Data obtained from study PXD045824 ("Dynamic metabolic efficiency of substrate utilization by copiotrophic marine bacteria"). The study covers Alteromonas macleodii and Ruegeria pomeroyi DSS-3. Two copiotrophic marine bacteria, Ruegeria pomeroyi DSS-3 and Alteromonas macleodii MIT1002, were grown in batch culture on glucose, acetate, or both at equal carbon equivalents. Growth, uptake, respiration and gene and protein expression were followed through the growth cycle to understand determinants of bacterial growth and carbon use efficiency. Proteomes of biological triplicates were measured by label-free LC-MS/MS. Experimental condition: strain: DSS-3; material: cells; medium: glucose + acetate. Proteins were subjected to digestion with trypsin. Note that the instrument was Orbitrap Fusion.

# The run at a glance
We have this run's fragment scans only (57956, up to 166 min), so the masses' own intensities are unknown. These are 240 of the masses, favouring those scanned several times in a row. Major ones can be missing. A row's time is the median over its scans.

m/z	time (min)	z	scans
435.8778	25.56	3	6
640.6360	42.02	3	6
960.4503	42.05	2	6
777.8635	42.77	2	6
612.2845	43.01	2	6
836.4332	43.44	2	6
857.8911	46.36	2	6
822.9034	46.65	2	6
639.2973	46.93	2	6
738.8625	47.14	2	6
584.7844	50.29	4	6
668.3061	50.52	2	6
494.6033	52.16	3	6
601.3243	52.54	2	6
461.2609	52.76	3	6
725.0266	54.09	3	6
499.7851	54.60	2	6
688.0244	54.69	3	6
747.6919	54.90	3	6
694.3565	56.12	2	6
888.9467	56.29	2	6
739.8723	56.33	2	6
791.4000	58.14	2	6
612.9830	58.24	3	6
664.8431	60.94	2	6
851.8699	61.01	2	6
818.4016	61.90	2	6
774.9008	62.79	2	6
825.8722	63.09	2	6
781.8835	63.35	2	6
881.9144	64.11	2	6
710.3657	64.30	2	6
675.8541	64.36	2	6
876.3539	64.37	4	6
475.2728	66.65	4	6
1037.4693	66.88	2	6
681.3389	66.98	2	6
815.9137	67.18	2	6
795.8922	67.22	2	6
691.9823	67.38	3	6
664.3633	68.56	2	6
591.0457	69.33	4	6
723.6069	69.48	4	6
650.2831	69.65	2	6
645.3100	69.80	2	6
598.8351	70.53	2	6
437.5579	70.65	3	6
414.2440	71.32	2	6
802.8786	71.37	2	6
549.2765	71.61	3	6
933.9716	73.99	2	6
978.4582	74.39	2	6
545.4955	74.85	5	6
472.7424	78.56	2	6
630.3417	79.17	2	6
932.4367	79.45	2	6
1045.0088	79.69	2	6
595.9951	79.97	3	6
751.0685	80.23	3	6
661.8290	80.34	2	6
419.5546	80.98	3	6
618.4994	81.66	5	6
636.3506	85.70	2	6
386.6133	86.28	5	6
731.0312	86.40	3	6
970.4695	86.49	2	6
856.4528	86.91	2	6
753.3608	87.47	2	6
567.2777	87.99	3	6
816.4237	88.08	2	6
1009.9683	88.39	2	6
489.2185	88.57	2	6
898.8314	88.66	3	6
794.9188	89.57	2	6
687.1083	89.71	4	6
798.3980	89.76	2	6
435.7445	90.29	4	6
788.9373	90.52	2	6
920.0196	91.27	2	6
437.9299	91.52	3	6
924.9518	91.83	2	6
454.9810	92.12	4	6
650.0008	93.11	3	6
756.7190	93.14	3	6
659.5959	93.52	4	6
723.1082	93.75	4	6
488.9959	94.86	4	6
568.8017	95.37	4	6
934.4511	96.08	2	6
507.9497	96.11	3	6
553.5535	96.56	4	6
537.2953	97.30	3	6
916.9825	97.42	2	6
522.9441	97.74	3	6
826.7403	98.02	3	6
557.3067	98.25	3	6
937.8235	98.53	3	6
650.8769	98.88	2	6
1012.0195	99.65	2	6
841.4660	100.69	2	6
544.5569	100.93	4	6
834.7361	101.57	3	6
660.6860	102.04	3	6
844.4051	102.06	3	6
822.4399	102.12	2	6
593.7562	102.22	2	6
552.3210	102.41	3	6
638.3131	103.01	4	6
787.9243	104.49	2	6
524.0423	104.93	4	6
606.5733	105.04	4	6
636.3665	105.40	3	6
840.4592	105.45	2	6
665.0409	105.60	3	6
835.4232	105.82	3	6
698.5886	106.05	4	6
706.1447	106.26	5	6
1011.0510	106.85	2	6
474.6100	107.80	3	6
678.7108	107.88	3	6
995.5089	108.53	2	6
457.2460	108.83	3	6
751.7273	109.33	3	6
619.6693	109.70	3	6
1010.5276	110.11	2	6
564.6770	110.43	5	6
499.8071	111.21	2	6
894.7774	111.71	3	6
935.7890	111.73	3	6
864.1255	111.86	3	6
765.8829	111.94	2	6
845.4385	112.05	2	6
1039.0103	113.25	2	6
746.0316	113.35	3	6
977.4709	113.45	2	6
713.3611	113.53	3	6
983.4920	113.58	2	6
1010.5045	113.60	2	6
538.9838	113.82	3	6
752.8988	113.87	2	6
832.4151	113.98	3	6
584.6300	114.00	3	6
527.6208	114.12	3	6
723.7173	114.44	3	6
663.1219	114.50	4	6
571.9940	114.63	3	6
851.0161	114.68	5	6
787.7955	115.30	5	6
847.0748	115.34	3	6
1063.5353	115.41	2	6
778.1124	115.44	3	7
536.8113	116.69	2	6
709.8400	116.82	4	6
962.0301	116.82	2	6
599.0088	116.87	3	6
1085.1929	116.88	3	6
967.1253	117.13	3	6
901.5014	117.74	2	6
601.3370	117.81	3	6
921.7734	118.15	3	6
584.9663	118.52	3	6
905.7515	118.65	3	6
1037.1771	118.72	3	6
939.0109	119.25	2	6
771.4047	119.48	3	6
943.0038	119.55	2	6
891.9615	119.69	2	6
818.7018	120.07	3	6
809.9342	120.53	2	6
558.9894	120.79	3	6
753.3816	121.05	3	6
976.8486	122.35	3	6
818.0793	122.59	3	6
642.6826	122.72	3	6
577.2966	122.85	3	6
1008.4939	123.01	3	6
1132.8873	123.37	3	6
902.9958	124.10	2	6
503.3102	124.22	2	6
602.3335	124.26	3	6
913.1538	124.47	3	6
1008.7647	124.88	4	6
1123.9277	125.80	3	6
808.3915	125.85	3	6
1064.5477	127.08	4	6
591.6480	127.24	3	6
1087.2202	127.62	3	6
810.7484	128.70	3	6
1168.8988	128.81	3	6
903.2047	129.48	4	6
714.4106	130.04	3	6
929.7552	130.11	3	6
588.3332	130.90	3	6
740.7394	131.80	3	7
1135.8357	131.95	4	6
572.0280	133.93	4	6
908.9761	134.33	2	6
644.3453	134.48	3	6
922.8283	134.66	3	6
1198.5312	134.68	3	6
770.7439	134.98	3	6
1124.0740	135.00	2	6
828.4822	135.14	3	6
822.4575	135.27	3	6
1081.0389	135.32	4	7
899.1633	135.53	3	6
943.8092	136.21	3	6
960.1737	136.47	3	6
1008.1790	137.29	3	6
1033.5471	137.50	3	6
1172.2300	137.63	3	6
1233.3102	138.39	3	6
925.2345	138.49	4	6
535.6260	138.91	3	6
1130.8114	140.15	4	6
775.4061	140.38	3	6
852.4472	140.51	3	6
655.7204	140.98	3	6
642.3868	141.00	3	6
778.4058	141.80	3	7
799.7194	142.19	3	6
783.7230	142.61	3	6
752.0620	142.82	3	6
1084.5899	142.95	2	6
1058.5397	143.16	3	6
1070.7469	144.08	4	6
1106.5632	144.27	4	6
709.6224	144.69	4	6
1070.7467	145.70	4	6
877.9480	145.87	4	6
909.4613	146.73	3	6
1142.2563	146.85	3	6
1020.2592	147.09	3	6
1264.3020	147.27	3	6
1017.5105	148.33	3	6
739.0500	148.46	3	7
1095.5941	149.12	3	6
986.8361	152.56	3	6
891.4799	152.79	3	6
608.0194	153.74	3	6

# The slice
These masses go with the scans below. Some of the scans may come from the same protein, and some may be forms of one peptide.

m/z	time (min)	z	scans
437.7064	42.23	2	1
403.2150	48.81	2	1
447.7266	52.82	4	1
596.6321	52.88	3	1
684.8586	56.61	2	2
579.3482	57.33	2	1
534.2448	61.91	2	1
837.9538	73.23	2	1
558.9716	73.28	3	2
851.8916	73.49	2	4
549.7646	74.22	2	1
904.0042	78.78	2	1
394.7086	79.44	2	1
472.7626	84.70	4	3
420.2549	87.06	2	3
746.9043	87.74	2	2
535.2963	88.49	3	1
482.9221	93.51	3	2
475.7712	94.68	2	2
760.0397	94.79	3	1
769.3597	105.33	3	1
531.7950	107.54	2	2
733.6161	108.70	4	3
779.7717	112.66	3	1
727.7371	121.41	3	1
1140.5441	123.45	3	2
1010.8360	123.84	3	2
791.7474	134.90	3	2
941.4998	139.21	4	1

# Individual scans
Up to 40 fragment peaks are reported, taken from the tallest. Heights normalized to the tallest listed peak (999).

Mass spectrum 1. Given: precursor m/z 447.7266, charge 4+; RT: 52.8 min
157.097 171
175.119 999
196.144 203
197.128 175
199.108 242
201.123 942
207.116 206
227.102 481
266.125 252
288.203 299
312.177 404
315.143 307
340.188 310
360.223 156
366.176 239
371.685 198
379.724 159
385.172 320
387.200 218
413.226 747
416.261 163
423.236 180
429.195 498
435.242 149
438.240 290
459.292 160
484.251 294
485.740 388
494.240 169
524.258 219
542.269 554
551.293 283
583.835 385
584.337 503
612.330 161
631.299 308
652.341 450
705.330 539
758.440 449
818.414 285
Top hit: DIHQHPEILYETHR
Assignment confidence: 99%
From: Amidohydrolase family protein (SPO2810, Q5LPN8)
Annotated peaks:
y(1)	175.119
int. PE-CO	199.108
a(2)	201.123
y(3) 2+	207.116
int. PE	227.102
int. HQ	266.125
y(2)	312.177
int. PEI	340.188
b(3)	366.176
y(3)	413.226
b(7) 2+	429.195
b(8) 2+	485.740
b(4)	494.240
y(4)-H2O	524.258
y(4)	542.269
b(5)	631.299
y(5)	705.330
y(6)	818.414

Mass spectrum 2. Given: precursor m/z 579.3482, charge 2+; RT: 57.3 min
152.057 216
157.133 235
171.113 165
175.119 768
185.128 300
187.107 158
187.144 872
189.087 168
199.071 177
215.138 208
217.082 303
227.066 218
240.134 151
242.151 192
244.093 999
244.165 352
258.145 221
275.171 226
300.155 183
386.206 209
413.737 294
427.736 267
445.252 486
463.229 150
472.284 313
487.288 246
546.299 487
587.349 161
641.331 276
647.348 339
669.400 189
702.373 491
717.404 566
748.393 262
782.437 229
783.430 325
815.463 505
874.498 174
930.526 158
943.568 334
Top hit: TLKIDALQQK
Assignment confidence: 99%
From: Uncharacterized protein (HW564_12295, A0A850LIG3)
Annotated peaks:
a(2)	187.144
b(2)	215.138
y(2)-NH3	258.145
y(2)	275.171
int. IDA	300.155
y(3)-NH3	386.206
y(8) 2+	472.284
y(5)	587.349
y(6)	702.373
y(7)	815.463
y(8)	943.568

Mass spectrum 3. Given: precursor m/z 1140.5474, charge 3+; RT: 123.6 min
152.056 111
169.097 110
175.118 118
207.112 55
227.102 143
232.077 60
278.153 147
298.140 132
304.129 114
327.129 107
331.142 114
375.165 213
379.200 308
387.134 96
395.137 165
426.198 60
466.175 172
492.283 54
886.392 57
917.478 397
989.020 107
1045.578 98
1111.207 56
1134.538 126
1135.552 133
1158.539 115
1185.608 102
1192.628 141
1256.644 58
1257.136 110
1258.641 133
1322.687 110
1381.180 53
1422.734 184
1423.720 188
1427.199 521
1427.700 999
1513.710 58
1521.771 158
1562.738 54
Top hit: SFC[Carbamidomethyl]AVPEDIEMYSPLTDESGTARYPIVLTR with an M+2 precursor
Assignment confidence: 60%
From: Ribosome maturation factor RimM (rimM, Q5LNF0), if the peptide is right
Annotated peaks:
y(1)	175.118
a(2)	207.112
b(3)	395.137
b(4)	466.175
y(22) 2+	1256.644
y(22) 2+ isotope	1257.136
y(25) 2+	1427.199
y(25) 2+ isotope	1427.700
b(28)-H2O 2+	1562.738

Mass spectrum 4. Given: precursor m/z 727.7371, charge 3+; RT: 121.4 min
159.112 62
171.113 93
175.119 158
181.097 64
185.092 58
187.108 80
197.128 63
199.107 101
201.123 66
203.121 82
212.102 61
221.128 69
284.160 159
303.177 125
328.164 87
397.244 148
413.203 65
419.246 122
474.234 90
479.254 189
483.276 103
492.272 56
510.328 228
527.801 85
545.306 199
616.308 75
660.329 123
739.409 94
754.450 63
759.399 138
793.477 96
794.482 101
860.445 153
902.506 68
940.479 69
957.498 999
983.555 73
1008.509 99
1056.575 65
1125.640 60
Top hit: SPVLLPFTQAAVPTVDLEQR
Assignment confidence: 99%
From: Ribosome maturation factor RimM (rimM, Q5LNF0)
Annotated peaks:
int. AV	171.113
y(1)	175.119
int. PT-H2O	181.097
b(2)	185.092
int. PV	197.128
int. PT	199.107
int. TV	201.123
b(3)	284.160
y(2)	303.177
b(4)	397.244
int. PTVD	413.203
int. PFTQ	474.234
y(8) 2+	479.254
b(5)	510.328
y(4)	545.306
int. PFTQAA	616.308
y(5)	660.329
b(7)	754.450
y(6)	759.399
y(7)	860.445
y(8)-NH3	940.479
y(8)	957.498
b(9)	983.555
y(9)	1056.575
b(11)	1125.640

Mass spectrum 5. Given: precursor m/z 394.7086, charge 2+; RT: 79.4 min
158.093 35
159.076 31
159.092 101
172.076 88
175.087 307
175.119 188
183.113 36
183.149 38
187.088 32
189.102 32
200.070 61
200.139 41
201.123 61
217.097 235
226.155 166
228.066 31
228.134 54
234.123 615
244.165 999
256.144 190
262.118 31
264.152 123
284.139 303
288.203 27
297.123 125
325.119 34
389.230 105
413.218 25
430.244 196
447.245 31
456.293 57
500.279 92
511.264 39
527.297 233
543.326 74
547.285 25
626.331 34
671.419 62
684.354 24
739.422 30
Top hit: not identified

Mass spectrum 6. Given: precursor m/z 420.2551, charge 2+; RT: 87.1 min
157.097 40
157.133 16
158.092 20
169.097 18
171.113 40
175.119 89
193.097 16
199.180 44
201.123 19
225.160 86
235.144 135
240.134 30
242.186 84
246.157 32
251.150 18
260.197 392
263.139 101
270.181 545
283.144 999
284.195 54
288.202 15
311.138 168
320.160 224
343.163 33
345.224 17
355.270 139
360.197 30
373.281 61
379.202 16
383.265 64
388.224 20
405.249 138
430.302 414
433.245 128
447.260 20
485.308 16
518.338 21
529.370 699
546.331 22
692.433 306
Top hit: FYVGLIK
Assignment confidence: 99%
From: DUF5655 domain-containing protein (SPO1925, Q5LS46)
Annotated peaks:
int. VG	157.097
int. GL	171.113
int. YV-CO	235.144
y(2)-H2O	242.186
y(2)	260.197
int. YV	263.139
int. VGL	270.181
a(2)	283.144
int. GLI	284.195
b(2)	311.138
int. YVG	320.160
y(3)-H2O	355.270
y(3)	373.281
int. VGLI	383.265
y(4)	430.302
int. YVGL	433.245
y(5)	529.370
y(6)	692.433

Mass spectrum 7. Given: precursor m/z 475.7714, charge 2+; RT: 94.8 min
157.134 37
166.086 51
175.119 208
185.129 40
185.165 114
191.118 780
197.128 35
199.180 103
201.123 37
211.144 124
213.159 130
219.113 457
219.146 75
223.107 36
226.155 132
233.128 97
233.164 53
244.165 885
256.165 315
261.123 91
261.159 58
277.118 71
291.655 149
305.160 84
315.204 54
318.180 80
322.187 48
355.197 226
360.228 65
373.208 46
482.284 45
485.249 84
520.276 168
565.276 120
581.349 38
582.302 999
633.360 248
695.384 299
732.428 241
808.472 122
Top hit: AFVLFEPK
Assignment confidence: 99%
From: DUF5655 domain-containing protein (SPO1925, Q5LS46)
Annotated peaks:
int. VL-CO	185.165
a(2)	191.118
int. VL	213.159
b(2)	219.113
y(2)-H2O	226.155
int. LF-CO	233.164
y(2)	244.165
int. LF	261.159
int. FE	277.118
b(3)	318.180
y(3)-H2O	355.197
int. FVL	360.228
y(3)	373.208
y(4)	520.276
y(5)	633.360
y(6)	732.428
Another precursor seems to contribute: AAILPYFR/2 at m/z 475.78, with y(1) 175.119, b(3) 256.165, y(2) 322.187, y(3) 485.249, y(4) 582.302, y(5) 695.384, y(6) 808.472

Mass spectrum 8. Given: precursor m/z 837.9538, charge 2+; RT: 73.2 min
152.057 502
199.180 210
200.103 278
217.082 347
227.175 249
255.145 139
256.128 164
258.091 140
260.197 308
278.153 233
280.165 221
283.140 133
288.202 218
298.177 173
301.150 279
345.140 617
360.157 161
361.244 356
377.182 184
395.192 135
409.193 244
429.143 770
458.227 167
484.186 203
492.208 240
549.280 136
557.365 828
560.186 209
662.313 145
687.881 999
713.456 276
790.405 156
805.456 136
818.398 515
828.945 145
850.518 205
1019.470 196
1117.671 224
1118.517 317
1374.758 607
Top hit: AAGTPC[Carbamidomethyl]GPLHGVPVTIK
Assignment confidence: 99%
From: Amidase family protein (SPO2938, Q5LPB0)
Annotated peaks:
b(3)	200.103
int. GTP	256.128
int. PC[Carbamidomethyl]	258.091
y(2)	260.197
int. PVT-H2O	280.165
b(4)-H2O	283.140
int. PVT	298.177
b(4)	301.150
y(3)	361.244
y(5)	557.365
y(13) 2+	687.881
y(7)	713.456
p-H2O 2+	828.945
y(8)	850.518
b(11)	1019.470
y(11)	1117.671
y(13)	1374.758

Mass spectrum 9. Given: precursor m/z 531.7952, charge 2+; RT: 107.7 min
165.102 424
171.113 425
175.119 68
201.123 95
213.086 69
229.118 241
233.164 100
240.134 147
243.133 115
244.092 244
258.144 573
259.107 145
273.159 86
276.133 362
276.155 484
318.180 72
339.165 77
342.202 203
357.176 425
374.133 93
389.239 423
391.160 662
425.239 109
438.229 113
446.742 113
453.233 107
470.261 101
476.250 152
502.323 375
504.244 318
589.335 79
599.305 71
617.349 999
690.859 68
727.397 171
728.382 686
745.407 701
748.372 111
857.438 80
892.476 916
Top hit: GLFQDLIEK
Assignment confidence: 99%
From: DUF5655 domain-containing protein (SPO1925, Q5LS46)
Annotated peaks:
b(2)	171.113
int. DL-CO	201.123
int. DL	229.118
int. IE	243.133
int. QD	244.092
y(2)-H2O	258.144
int. FQ	276.133
y(2)	276.155
b(3)	318.180
int. DLI	342.202
int. QDL	357.176
y(3)	389.239
int. FQD	391.160
y(7)-NH3 2+	438.229
y(7) 2+	446.742
int. QDLI	470.261
y(4)	502.323
int. LFQD	504.244
y(5)	617.349
y(6)-H2O	727.397
y(6)-NH3	728.382
y(6)	745.407
y(7)	892.476

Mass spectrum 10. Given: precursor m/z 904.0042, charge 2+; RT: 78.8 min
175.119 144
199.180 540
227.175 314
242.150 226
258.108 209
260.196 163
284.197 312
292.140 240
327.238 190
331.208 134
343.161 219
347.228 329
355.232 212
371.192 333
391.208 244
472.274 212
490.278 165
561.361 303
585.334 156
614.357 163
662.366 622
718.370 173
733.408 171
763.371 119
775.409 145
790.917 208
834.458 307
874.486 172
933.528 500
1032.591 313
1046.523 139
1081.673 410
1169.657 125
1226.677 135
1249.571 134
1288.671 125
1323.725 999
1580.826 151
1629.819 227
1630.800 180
Top hit: LIGAEPGHVVTGDTLSIK
Assignment confidence: 99%
From: Kynureninase (kynU, Q5LPM4)
Annotated peaks:
a(2)	199.180
b(2)	227.175
int. IGA	242.150
int. GAE	258.108
y(2)	260.196
b(3)	284.197
int. PGH	292.140
a(4)	327.238
y(3)	347.228
b(4)	355.232
int. IGAE	371.192
int. PGHV	391.208
int. PGHVV	490.278
y(5)	561.361
y(11) 2+	585.334
y(13) 2+	662.366
y(14)-NH3 2+	718.370
y(7)	733.408
b(8)	775.409
y(16) 2+	790.917
y(8)	834.458
b(9)	874.486
y(9)	933.528
y(10)	1032.591
y(11)	1169.657
y(12)	1226.677
y(13)	1323.725
y(16)	1580.826

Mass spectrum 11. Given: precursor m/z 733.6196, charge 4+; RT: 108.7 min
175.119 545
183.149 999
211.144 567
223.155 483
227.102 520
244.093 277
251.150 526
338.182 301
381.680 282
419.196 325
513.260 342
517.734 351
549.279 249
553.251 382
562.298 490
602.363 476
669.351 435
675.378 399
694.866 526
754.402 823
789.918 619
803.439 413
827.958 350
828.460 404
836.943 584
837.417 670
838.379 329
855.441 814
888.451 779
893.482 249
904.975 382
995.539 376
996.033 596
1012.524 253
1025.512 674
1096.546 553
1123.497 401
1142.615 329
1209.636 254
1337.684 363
Top hit: HISPGGSSGGAGSAVMAGIGALAHGNDIGGSLR
Assignment confidence: 99%
From: Amidase family protein (SPO2938, Q5LPB0)
Annotated peaks:
y(1)	175.119
a(2)	223.155
b(2)	251.150
b(3)	338.182
b(9)-H2O 2+	381.680
b(10) 2+	419.196
y(10) 2+	513.260
b(13)-H2O 2+	517.734
b(6)	549.279
b(14)-H2O 2+	553.251
y(6)	602.363
y(14) 2+	669.351
y(16) 2+	754.402
y(17) 2+	789.918
y(18) 2+	855.441
y(9)	888.451
y(19) 2+	904.975
y(22) 2+	1012.524
y(10)	1025.512
y(11)	1096.546
y(12)	1209.636
y(14)	1337.684
Another precursor seems to contribute: TVGNFQAPELPEIQLSATQR/3 at m/z 733.72, with y(5) 562.298, y(6) 675.378, y(7) 803.439, y(10) 1142.615

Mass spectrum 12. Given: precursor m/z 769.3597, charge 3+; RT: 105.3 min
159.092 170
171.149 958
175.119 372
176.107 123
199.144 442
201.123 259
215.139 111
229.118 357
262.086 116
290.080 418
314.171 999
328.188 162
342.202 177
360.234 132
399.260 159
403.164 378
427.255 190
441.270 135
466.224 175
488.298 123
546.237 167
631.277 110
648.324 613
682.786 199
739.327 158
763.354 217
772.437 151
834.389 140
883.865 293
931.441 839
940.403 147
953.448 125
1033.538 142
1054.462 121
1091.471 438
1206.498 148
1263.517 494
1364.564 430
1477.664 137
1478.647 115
Top hit: VVDLLC[Carbamidomethyl]ELTGDC[Carbamidomethyl]PADC[Carbamidomethyl]GAGKR
Assignment confidence: 99%
From: Lipoprotein (SPO2936, Q5LPB3)
Annotated peaks:
a(2)	171.149
y(1)	175.119
b(2)	199.144
int. DL-CO	201.123
int. LT	215.139
int. DL	229.118
int. C[Carbamidomethyl]E-CO	262.086
int. C[Carbamidomethyl]E	290.080
b(3)	314.171
int. VDL	328.188
int. DLL	342.202
y(3)	360.234
a(4)	399.260
int. LC[Carbamidomethyl]E	403.164
b(4)	427.255
int. VDLL	441.270
y(9) 2+	466.224
y(5)	488.298
y(10) 2+	546.237
y(6)	648.324
y(13) 2+	682.786
y(14) 2+	739.327
y(7)	763.354
y(8)	834.389
y(16) 2+	883.865
y(9)	931.441
y(17) 2+	940.403
y(19) 2+	1054.462
y(10)	1091.471
y(11)	1206.498
y(12)	1263.517
y(13)	1364.564
y(14)	1477.664

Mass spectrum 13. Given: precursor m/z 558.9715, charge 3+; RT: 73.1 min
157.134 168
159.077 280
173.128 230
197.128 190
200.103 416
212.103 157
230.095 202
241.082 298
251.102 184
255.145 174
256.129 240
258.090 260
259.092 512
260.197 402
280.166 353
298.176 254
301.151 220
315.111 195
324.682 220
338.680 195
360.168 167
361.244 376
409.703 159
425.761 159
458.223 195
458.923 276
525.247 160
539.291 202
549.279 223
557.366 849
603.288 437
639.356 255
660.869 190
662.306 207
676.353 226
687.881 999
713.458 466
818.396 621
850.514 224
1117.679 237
The same neutral mass as scan 8, at another charge and at about the same time. The peaks in common include scan 8's b(4), y(2), y(3), y(5), y(7), y(8), y(11) and y(13) 2+.
Top hit: AAGTPC[Carbamidomethyl]GPLHGVPVTIK
Assignment confidence: 99%
From: Amidase family protein (SPO2938, Q5LPB0)
Annotated peaks:
b(3)	200.103
int. GTP	256.129
y(2)	260.197
int. PVT-H2O	280.166
int. PVT	298.176
b(4)	301.151
int. PC[Carbamidomethyl]G	315.111
y(3)	361.244
y(8) 2+	425.761
int. PC[Carbamidomethyl]GPL	525.247
y(5)	557.366
y(12) 2+	639.356
int. PC[Carbamidomethyl]GPLH	662.306
y(13) 2+	687.881
y(7)	713.458
y(8)	850.514
y(11)	1117.679

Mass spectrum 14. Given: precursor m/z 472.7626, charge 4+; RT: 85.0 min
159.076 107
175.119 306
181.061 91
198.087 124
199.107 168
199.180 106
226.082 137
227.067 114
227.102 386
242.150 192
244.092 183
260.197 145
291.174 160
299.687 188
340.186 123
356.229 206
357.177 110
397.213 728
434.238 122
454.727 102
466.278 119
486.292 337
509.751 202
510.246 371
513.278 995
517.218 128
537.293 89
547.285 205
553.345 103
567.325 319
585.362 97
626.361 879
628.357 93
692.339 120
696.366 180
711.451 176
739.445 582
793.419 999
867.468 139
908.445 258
Top hit: AGRLDLLLQDPETYKR
Assignment confidence: 99%
From: DUF5655 domain-containing protein (SPO1925, Q5LS46)
Annotated peaks:
y(1)	175.119
int. PE-CO	199.107
int. PE	227.102
int. LQ	242.150
int. QD	244.092
int. LQD	357.177
y(6) 2+	397.213
y(7) 2+	454.727
y(3)	466.278
y(8)-H2O 2+	509.751
y(8)-NH3 2+	510.246
b(5)	513.278
y(4)	567.325
b(6)	626.361
y(5)	696.366
a(7)	711.451
b(7)	739.445
y(6)	793.419
y(7)	908.445

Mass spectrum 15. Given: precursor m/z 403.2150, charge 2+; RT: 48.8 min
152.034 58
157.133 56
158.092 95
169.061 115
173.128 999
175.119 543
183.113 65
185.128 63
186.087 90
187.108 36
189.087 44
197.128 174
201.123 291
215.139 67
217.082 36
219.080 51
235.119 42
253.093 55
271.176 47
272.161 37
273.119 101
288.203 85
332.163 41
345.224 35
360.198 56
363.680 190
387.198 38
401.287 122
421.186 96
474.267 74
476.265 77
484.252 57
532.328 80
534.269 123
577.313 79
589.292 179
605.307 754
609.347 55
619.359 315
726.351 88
Top hit: TVALMDR
Assignment confidence: 98%
From: DUF5655 domain-containing protein (SPO1925, Q5LS46)
Annotated peaks:
int. AL-CO	157.133
y(1)-NH3	158.092
a(2)	173.128
y(1)	175.119
b(2)-H2O	183.113
int. AL	185.128
b(2)	201.123
b(3)	272.161
y(2)-NH3	273.119
y(3)	421.186
y(4)	534.269
y(5)	605.307

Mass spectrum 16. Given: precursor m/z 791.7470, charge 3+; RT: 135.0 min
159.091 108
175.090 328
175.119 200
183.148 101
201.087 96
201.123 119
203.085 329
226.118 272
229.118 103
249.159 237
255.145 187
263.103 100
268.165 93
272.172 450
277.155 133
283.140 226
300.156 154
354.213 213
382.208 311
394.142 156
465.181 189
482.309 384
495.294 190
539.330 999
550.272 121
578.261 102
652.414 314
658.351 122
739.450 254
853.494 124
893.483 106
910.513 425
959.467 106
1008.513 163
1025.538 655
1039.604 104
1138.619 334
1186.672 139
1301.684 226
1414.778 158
Top hit: AMFDLPQGVLYLDGNSLGPLPR
Assignment confidence: 99%
From: Kynureninase (kynU, Q5LPM4)
Annotated peaks:
a(2)	175.090
y(1)	175.119
int. SL	201.123
b(2)	203.085
int. PQ	226.118
int. DL	229.118
int. LY-CO	249.159
y(2)-NH3	255.145
int. FD	263.103
int. LGP	268.165
y(2)	272.172
int. LY	277.155
int. PQG	283.140
int. PQGV	382.208
int. MFD	394.142
b(4)	465.181
y(4)	482.309
int. PQGVL	495.294
y(5)	539.330
a(5)	550.272
b(5)	578.261
y(6)	652.414
int. PQGVLY	658.351
y(7)	739.450
y(8)	853.494
y(9)-NH3	893.483
y(9)	910.513
b(9)	959.467
y(10)-NH3	1008.513
y(10)	1025.538
y(11)	1138.619
y(12)	1301.684
y(13)	1414.778

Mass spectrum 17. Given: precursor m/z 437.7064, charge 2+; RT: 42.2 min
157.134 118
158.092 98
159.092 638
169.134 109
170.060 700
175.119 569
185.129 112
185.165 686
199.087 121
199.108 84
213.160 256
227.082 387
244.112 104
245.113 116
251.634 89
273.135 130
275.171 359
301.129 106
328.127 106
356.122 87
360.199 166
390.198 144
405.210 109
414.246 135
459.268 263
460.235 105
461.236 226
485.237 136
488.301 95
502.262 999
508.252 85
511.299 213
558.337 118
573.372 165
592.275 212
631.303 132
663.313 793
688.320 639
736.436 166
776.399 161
Top hit: WGEPTER
Assignment confidence: 99%
From: Arsenate reductase (arsC-2, Q5LLF4)
Annotated peaks:
y(1)-NH3	158.092
imm W	159.092
y(1)	175.119
y(4) 2+	251.634
y(3)	405.210
y(4)-NH3	485.237
y(4)	502.262
y(5)	631.303
y(6)	688.320

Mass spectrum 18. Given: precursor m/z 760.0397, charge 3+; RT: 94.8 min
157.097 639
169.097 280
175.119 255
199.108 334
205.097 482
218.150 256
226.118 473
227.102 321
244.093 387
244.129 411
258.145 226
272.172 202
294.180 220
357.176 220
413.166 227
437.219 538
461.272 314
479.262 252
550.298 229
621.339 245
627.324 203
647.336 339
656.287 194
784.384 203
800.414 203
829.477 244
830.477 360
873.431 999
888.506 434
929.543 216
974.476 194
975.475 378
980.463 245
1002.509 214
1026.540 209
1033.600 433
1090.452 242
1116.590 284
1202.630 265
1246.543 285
Top hit: FGVQEVYAMHNNPGLAAGQFK
Assignment confidence: 90%
From: Amidohydrolase family protein (SPO2810, Q5LPN8)
Annotated peaks:
b(2)	205.097
y(2)	294.180
y(4)	479.262
y(5)	550.298
y(6)	621.339
y(12) 2+	627.324
y(9)	888.506
y(11)	1116.590

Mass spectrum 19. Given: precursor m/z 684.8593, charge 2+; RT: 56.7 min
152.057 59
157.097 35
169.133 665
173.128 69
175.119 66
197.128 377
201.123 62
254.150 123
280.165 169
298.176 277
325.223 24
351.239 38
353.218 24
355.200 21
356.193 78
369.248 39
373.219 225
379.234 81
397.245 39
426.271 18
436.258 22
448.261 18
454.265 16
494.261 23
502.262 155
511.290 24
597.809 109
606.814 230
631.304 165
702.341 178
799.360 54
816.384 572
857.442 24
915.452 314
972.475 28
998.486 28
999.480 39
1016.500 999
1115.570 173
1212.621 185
Top hit: GVPVTVNAEEPTR
Assignment confidence: 99%
From: Amidohydrolase family protein (SPO2810, Q5LPN8)
Annotated peaks:
b(2)	157.097
int. VP-CO	169.133
int. VT-CO	173.128
y(1)	175.119
int. VP	197.128
int. VT	201.123
b(3)	254.150
int. PVT-H2O	280.165
int. PVT	298.176
a(4)	325.223
b(4)	353.218
y(3)-NH3	356.193
y(3)	373.219
int. VPVT	397.245
a(5)	426.271
b(5)-H2O	436.258
b(5)	454.265
y(4)	502.262
int. PVTVN	511.290
y(11)-H2O 2+	597.809
y(11) 2+	606.814
y(5)	631.304
y(6)	702.341
y(7)-NH3	799.360
y(7)	816.384
y(8)	915.452
y(9)-H2O	998.486
y(9)-NH3	999.480
y(9)	1016.500
y(10)	1115.570
y(11)	1212.621

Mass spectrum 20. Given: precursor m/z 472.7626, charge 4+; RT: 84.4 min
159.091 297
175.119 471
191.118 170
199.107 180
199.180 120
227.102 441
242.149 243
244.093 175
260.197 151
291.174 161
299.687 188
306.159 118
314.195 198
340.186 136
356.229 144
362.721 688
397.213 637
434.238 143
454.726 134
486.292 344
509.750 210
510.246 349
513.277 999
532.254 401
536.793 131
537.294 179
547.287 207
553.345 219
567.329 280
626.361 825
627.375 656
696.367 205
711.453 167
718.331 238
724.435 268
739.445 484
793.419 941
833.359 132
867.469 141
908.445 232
Same precursor as scan 14. Recurring here: scan 14's b(7), y(1), y(4), y(5), y(6), y(6) 2+, y(7) and y(7) 2+.
Top hit: AGRLDLLLQDPETYKR
Assignment confidence: 99%
From: DUF5655 domain-containing protein (SPO1925, Q5LS46)
Annotated peaks:
y(1)	175.119
b(4)-NH3 2+	191.118
int. PE-CO	199.107
int. PE	227.102
int. LQ	242.149
int. QD	244.093
y(6) 2+	397.213
y(7) 2+	454.726
y(8)-H2O 2+	509.750
y(8)-NH3 2+	510.246
b(5)	513.277
y(4)	567.329
b(6)	626.361
y(5)	696.367
a(7)	711.453
b(7)	739.445
y(6)	793.419
y(7)	908.445

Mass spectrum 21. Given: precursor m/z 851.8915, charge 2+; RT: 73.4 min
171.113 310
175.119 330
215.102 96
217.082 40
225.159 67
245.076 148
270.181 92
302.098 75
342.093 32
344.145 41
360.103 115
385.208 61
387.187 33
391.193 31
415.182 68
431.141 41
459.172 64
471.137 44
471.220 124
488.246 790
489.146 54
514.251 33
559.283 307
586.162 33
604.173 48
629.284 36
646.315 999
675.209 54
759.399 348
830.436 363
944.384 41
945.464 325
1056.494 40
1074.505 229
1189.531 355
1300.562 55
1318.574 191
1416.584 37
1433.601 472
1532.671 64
Top hit: GLVDEDEDAISAPTDR
Assignment confidence: 99%
From: DUF5655 domain-containing protein (SPO1925, Q5LS46)
Annotated peaks:
b(2)	171.113
y(1)	175.119
int. VD	215.102
int. TD	217.082
int. DE	245.076
b(3)	270.181
int. DED-H2O	342.093
int. VDE	344.145
int. DED	360.103
b(4)	385.208
int. DAIS	387.187
y(3)	391.193
int. DEDA	431.141
int. VDED	459.172
y(4)-NH3	471.220
y(4)	488.246
int. DEDE	489.146
b(5)	514.251
y(5)	559.283
y(6)	646.315
y(7)	759.399
y(8)	830.436
b(9)	944.384
y(9)	945.464
y(10)-H2O	1056.494
y(10)	1074.505
y(11)	1189.531
y(12)-H2O	1300.562
y(12)	1318.574
y(13)-NH3	1416.584
y(13)	1433.601
y(14)	1532.671

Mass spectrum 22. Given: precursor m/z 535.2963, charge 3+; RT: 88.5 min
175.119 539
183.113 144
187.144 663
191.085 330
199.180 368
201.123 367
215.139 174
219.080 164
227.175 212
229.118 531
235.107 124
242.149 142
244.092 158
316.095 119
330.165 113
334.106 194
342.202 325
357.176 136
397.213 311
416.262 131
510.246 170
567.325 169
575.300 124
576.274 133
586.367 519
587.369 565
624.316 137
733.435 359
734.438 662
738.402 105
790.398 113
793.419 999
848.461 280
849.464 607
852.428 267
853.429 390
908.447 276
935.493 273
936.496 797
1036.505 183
Against scan 14, this peptide measures about 284.15 Da lighter. Recurring here: that scan's y(1), y(4), y(6), y(6) 2+ and y(7). Moved by the same mass: scan 14's b(5) to 229.118 (b(2) here), b(6) to 342.202 (b(3) here).
Top hit: LDLLLQDPETYKR
Assignment confidence: 99%
From: DUF5655 domain-containing protein (SPO1925, Q5LS46)
Annotated peaks:
y(1)	175.119
a(2)	201.123
b(2)	229.118
b(3)	342.202
int. LQD	357.176
y(6) 2+	397.213
y(8)-NH3 2+	510.246
y(4)	567.325
y(9) 2+	575.300
y(6)	793.419
y(7)	908.447
y(8)	1036.505
Another precursor seems to contribute: MSDFGLQLR/2 at m/z 533.77, with b(2) 219.080, b(3) 334.106, y(3) 416.262, y(5) 586.367, y(6) 733.435, y(7) 848.461, y(8) 935.493

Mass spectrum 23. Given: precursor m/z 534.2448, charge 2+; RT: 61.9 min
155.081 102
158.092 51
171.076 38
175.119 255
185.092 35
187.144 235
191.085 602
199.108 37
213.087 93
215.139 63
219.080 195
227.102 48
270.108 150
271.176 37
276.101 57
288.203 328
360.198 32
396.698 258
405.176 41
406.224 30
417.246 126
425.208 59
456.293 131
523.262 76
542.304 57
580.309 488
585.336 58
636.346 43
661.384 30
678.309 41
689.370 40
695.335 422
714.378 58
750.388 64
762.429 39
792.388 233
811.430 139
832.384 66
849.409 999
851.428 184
Top hit: SMGPDYELR
Assignment confidence: 99%
From: Kynureninase (kynU, Q5LPM4)
Annotated peaks:
int. GP	155.081
y(1)-NH3	158.092
y(1)	175.119
int. PD-CO	185.092
a(2)	191.085
int. PD	213.087
b(2)	219.080
int. GPD	270.108
y(2)-NH3	271.176
b(3)	276.101
y(2)	288.203
y(6) 2+	396.698
y(3)	417.246
y(7) 2+	425.208
y(4)	580.309
y(5)-NH3	678.309
y(5)	695.335
y(6)	792.388
y(7)-NH3	832.384
y(7)	849.409
Another precursor seems to contribute: VRGQTFTPEEPLAR/3 at m/z 534.29, with y(4) 456.293, b(5) 542.304, y(5) 585.336, b(6) 689.370, y(6) 714.378, y(7) 811.430

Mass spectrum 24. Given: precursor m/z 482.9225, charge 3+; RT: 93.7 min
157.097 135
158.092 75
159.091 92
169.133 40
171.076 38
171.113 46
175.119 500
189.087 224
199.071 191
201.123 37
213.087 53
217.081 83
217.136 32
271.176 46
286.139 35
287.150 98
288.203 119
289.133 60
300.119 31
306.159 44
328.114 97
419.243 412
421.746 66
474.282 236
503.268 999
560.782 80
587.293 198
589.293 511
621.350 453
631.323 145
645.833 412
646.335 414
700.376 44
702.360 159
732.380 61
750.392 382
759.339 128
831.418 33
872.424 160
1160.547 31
Top hit: GVIGDFRAPDIMR
Assignment confidence: 99%
From: Kynureninase (kynU, Q5LPM4)
Annotated peaks:
b(2)	157.097
y(1)-NH3	158.092
int. IG	171.113
y(1)	175.119
int. PD	213.087
int. IGD	286.139
y(2)-NH3	289.133
y(2)	306.159
y(3)	419.243
y(8) 2+	503.268
y(9) 2+	560.782
b(6)	589.293
y(5)	631.323
y(11) 2+	645.833
y(11) 2+ isotope	646.335
y(6)	702.360
y(10)-NH3	1160.547

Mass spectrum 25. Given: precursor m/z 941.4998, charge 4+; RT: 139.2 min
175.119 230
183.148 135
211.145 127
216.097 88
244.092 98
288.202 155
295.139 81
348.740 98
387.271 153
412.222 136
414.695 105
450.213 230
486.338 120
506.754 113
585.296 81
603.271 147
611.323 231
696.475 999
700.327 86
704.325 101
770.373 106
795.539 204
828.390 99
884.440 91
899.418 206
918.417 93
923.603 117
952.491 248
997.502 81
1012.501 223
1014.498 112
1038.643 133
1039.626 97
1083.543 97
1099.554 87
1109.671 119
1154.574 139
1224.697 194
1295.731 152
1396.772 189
Top hit: no peptide assigned
Part of the spectrum fits: GKNDGIDIAGAPGSAVSAAEAGTVAAITADADQVPIVVIR/4 at m/z 941.00, with y(1) 175.119, y(2) 288.202, y(3) 387.271, y(4) 486.338, b(6) 585.296, y(6) 696.475, b(7) 700.327, y(8) 923.603, b(11) 1012.501, y(10) 1109.671, y(11) 1224.697, y(12) 1295.731, y(13) 1396.772

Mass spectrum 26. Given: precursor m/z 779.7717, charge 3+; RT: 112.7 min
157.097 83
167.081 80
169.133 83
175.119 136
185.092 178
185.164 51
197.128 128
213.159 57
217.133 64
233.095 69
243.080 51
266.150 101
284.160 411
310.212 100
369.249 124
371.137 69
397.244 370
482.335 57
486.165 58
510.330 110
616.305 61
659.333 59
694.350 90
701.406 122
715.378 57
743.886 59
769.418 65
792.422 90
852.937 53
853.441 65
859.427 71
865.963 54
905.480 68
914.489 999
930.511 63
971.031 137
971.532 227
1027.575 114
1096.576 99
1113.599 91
Compared with scan 4, this peptide measures about 156.10 Da heavier. The peaks in common include scan 4's b(2), b(3), b(4), b(5) and y(1). Shifted by that mass: scan 4's y(4) to 701.406 (y(5) here), y(8) to 1113.599 (y(9) here).
Top hit: SPVLLPFTQAAVPTVDLEQRR
Assignment confidence: 90%
From: Ribosome maturation factor RimM (rimM, Q5LNF0)
Annotated peaks:
a(2)	157.097
b(2)-H2O	167.081
int. PV-CO	169.133
y(1)	175.119
b(2)	185.092
int. VL-CO	185.164
int. PV	197.128
int. VL	213.159
b(3)-H2O	266.150
b(3)	284.160
int. PVL	310.212
a(4)	369.249
b(4)	397.244
a(5)	482.335
b(5)	510.330
int. PFTQAA	616.305
y(5)	701.406
y(14) 2+	792.422
y(15) 2+	865.963
y(16)-H2O 2+	905.480
y(16) 2+	914.489
y(17) 2+	971.031
y(17) 2+ isotope	971.532
y(18) 2+	1027.575
y(9)-NH3	1096.576
y(9)	1113.599

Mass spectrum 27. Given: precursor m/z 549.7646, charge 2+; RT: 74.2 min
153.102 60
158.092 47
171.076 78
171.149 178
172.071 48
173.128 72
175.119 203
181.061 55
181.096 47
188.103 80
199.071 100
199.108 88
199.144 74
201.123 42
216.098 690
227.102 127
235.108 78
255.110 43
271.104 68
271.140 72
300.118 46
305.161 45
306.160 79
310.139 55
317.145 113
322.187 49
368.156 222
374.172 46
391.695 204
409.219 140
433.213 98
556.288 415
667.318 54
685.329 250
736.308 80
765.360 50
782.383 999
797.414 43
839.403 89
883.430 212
Top hit: TNTPEFSFR
Assignment confidence: 99%
From: Amidase family protein (SPO2938, Q5LPB0)
Annotated peaks:
y(1)-NH3	158.092
y(1)	175.119
int. TP-H2O	181.096
a(2)	188.103
b(2)-NH3	199.071
int. TP	199.108
b(2)	216.098
int. PE	227.102
int. FS	235.108
b(3)-NH3	300.118
y(2)-NH3	305.161
b(3)	317.145
y(2)	322.187
int. PEF	374.172
y(6) 2+	391.695
y(3)	409.219
y(7)-H2O 2+	433.213
y(4)	556.288
y(5)-H2O	667.318
y(5)	685.329
y(6)-NH3	765.360
y(6)	782.383
y(7)	883.430

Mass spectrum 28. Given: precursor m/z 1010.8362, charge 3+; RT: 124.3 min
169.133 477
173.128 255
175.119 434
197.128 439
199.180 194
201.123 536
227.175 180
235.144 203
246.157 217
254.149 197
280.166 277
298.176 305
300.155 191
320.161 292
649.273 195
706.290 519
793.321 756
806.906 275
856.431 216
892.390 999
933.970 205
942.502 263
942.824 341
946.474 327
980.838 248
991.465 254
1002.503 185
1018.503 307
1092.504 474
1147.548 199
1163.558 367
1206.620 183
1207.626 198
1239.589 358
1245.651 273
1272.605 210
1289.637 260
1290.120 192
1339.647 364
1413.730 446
Top hit: GVPVTVNAEEPTRFAAEVATVVSGGC[Carbamidomethyl]GEAR
Assignment confidence: 90%
From: Amidohydrolase family protein (SPO2810, Q5LPN8)
Annotated peaks:
int. VP-CO	169.133
int. VT-CO	173.128
y(1)	175.119
int. VP	197.128
int. VT	201.123
y(2)	246.157
b(3)	254.149
int. PVT-H2O	280.166
int. PVT	298.176
int. AEV	300.155
y(6)	649.273
y(7)	706.290
y(8)	793.321
y(9)	892.390
y(10)	991.465
y(11)	1092.504
y(12)	1163.558
y(24) 2+	1239.589
y(26) 2+	1339.647

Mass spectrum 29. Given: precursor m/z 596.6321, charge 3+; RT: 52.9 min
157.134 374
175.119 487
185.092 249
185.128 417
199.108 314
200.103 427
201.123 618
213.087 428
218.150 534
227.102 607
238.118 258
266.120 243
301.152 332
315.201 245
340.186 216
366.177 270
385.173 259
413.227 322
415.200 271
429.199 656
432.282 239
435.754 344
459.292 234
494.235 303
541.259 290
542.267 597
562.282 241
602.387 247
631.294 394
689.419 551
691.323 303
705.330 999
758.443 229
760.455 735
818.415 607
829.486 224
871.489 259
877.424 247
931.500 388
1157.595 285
Same neutral mass as scan 1, in a different charge state and at about the same time. The peaks in common include scan 1's b(4), b(5), b(7) 2+, y(1), y(3), y(4), y(5) and y(6).
Top hit: DIHQHPEILYETHR
Assignment confidence: 99%
From: Amidohydrolase family protein (SPO2810, Q5LPN8)
Annotated peaks:
y(1)	175.119
a(2)	201.123
int. PEI	340.186
b(3)	366.177
y(3)	413.227
b(7) 2+	429.199
b(4)	494.235
y(4)	542.267
b(5)	631.294
y(5)	705.330
y(6)	818.415
y(7)	931.500
y(9)	1157.595

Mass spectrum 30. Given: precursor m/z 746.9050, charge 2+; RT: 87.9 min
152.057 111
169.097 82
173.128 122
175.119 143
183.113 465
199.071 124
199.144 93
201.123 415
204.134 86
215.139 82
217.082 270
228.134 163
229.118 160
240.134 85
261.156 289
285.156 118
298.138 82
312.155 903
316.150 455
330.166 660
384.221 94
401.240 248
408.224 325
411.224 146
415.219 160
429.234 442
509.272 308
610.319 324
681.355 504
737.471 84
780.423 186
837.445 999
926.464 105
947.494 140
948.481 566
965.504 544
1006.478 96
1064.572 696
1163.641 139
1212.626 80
Top hit: LSEVVQGVATTFGGK
Assignment confidence: 99%
From: Amidohydrolase family protein (SPO2810, Q5LPN8)
Annotated peaks:
a(2)	173.128
b(2)-H2O	183.113
int. SE-H2O	199.071
int. VV	199.144
b(2)	201.123
y(2)	204.134
int. SE	217.082
int. VQ	228.134
int. EV	229.118
y(3)	261.156
int. VQG	285.156
int. SEV-H2O	298.138
b(3)-H2O	312.155
int. SEV	316.150
b(3)	330.166
int. VVQG	384.221
a(4)	401.240
y(4)	408.224
b(4)-H2O	411.224
int. SEVV	415.219
b(4)	429.234
y(5)	509.272
y(6)	610.319
y(7)	681.355
y(8)	780.423
y(9)	837.445
y(10)-H2O	947.494
y(10)-NH3	948.481
y(10)	965.504
y(11)	1064.572
y(12)	1163.641

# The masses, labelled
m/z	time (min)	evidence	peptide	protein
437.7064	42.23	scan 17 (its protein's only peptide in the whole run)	WGEPTER	arsC-2 (rests on one peptide)
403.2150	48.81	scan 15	TVALMDR	DUF5655 domain-containing protein (Q5LS46)
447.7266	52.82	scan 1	DIHQHPEILYETHR	Amidohydrolase family protein (Q5LPN8)
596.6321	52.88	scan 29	DIHQHPEILYETHR	Amidohydrolase family protein (Q5LPN8)
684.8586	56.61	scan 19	GVPVTVNAEEPTR	Amidohydrolase family protein (Q5LPN8)
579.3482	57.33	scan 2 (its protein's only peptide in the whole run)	TLKIDALQQK	Uncharacterized protein (A0A850LIG3) (rests on one peptide)
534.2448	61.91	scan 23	SMGPDYELR	kynU
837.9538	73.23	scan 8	AAGTPC[Carbamidomethyl]GPLHGVPVTIK	Amidase family protein (Q5LPB0)
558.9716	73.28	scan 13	AAGTPC[Carbamidomethyl]GPLHGVPVTIK	Amidase family protein (Q5LPB0)
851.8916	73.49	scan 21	GLVDEDEDAISAPTDR	DUF5655 domain-containing protein (Q5LS46)
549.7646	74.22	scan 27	TNTPEFSFR	Amidase family protein (Q5LPB0)
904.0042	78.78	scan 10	LIGAEPGHVVTGDTLSIK	kynU
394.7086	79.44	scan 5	unassigned	-
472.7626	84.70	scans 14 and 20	AGRLDLLLQDPETYKR	DUF5655 domain-containing protein (Q5LS46)
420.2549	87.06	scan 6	FYVGLIK	DUF5655 domain-containing protein (Q5LS46)
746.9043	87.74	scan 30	LSEVVQGVATTFGGK	Amidohydrolase family protein (Q5LPN8)
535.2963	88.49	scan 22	LDLLLQDPETYKR	DUF5655 domain-containing protein (Q5LS46)
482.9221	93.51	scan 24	GVIGDFRAPDIMR	kynU
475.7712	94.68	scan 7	AFVLFEPK	DUF5655 domain-containing protein (Q5LS46)
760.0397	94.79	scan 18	FGVQEVYAMHNNPGLAAGQFK	Amidohydrolase family protein (Q5LPN8)
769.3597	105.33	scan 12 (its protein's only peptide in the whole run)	VVDLLC[Carbamidomethyl]ELTGDC[Carbamidomethyl]PADC[Carbamidomethyl]GAGKR	Lipoprotein (Q5LPB3) (rests on one peptide)
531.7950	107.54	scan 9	GLFQDLIEK	DUF5655 domain-containing protein (Q5LS46)
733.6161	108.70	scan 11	HISPGGSSGGAGSAVMAGIGALAHGNDIGGSLR	Amidase family protein (Q5LPB0)
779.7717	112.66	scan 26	SPVLLPFTQAAVPTVDLEQRR	rimM
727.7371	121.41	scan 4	SPVLLPFTQAAVPTVDLEQR	rimM
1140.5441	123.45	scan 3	SFC[Carbamidomethyl]AVPEDIEMYSPLTDESGTARYPIVLTR with an M+2 precursor (uncertain)	rimM, if the peptide is right
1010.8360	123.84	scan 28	GVPVTVNAEEPTRFAAEVATVVSGGC[Carbamidomethyl]GEAR	Amidohydrolase family protein (Q5LPN8)
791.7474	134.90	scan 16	AMFDLPQGVLYLDGNSLGPLPR	kynU
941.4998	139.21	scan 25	unassigned	-

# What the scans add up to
- Scans 1, 18, 19, 28, 29 and 30: 5 peptides of Amidohydrolase family protein (SPO2810, Q5LPN8). These scans cover residues 20-33, 156-176, 276-290 and 298-327 of its 387 residues.
- Scans 4 and 26: 2 peptides of Ribosome maturation factor RimM (rimM, Q5LNF0). These scans cover residues 137-157 of its 167 residues. Scan 3 may belong here too.
- Scans 6, 7, 9, 14, 15, 20, 21 and 22: 7 peptides of DUF5655 domain-containing protein (SPO1925, Q5LS46). These scans cover residues 51-66, 154-169, 181-187, 206-212, 227-234 and 276-284 of its 291 residues.
- Scans 8, 11, 13 and 27: 3 peptides of Amidase family protein (SPO2938, Q5LPB0). These scans cover residues 66-82, 125-133 and 151-183 of its 476 residues.
- Scans 10, 16, 23 and 24: 4 peptides of Kynureninase (kynU, Q5LPM4). These scans cover residues 13-34, 75-92, 130-138 and 348-360 of its 401 residues.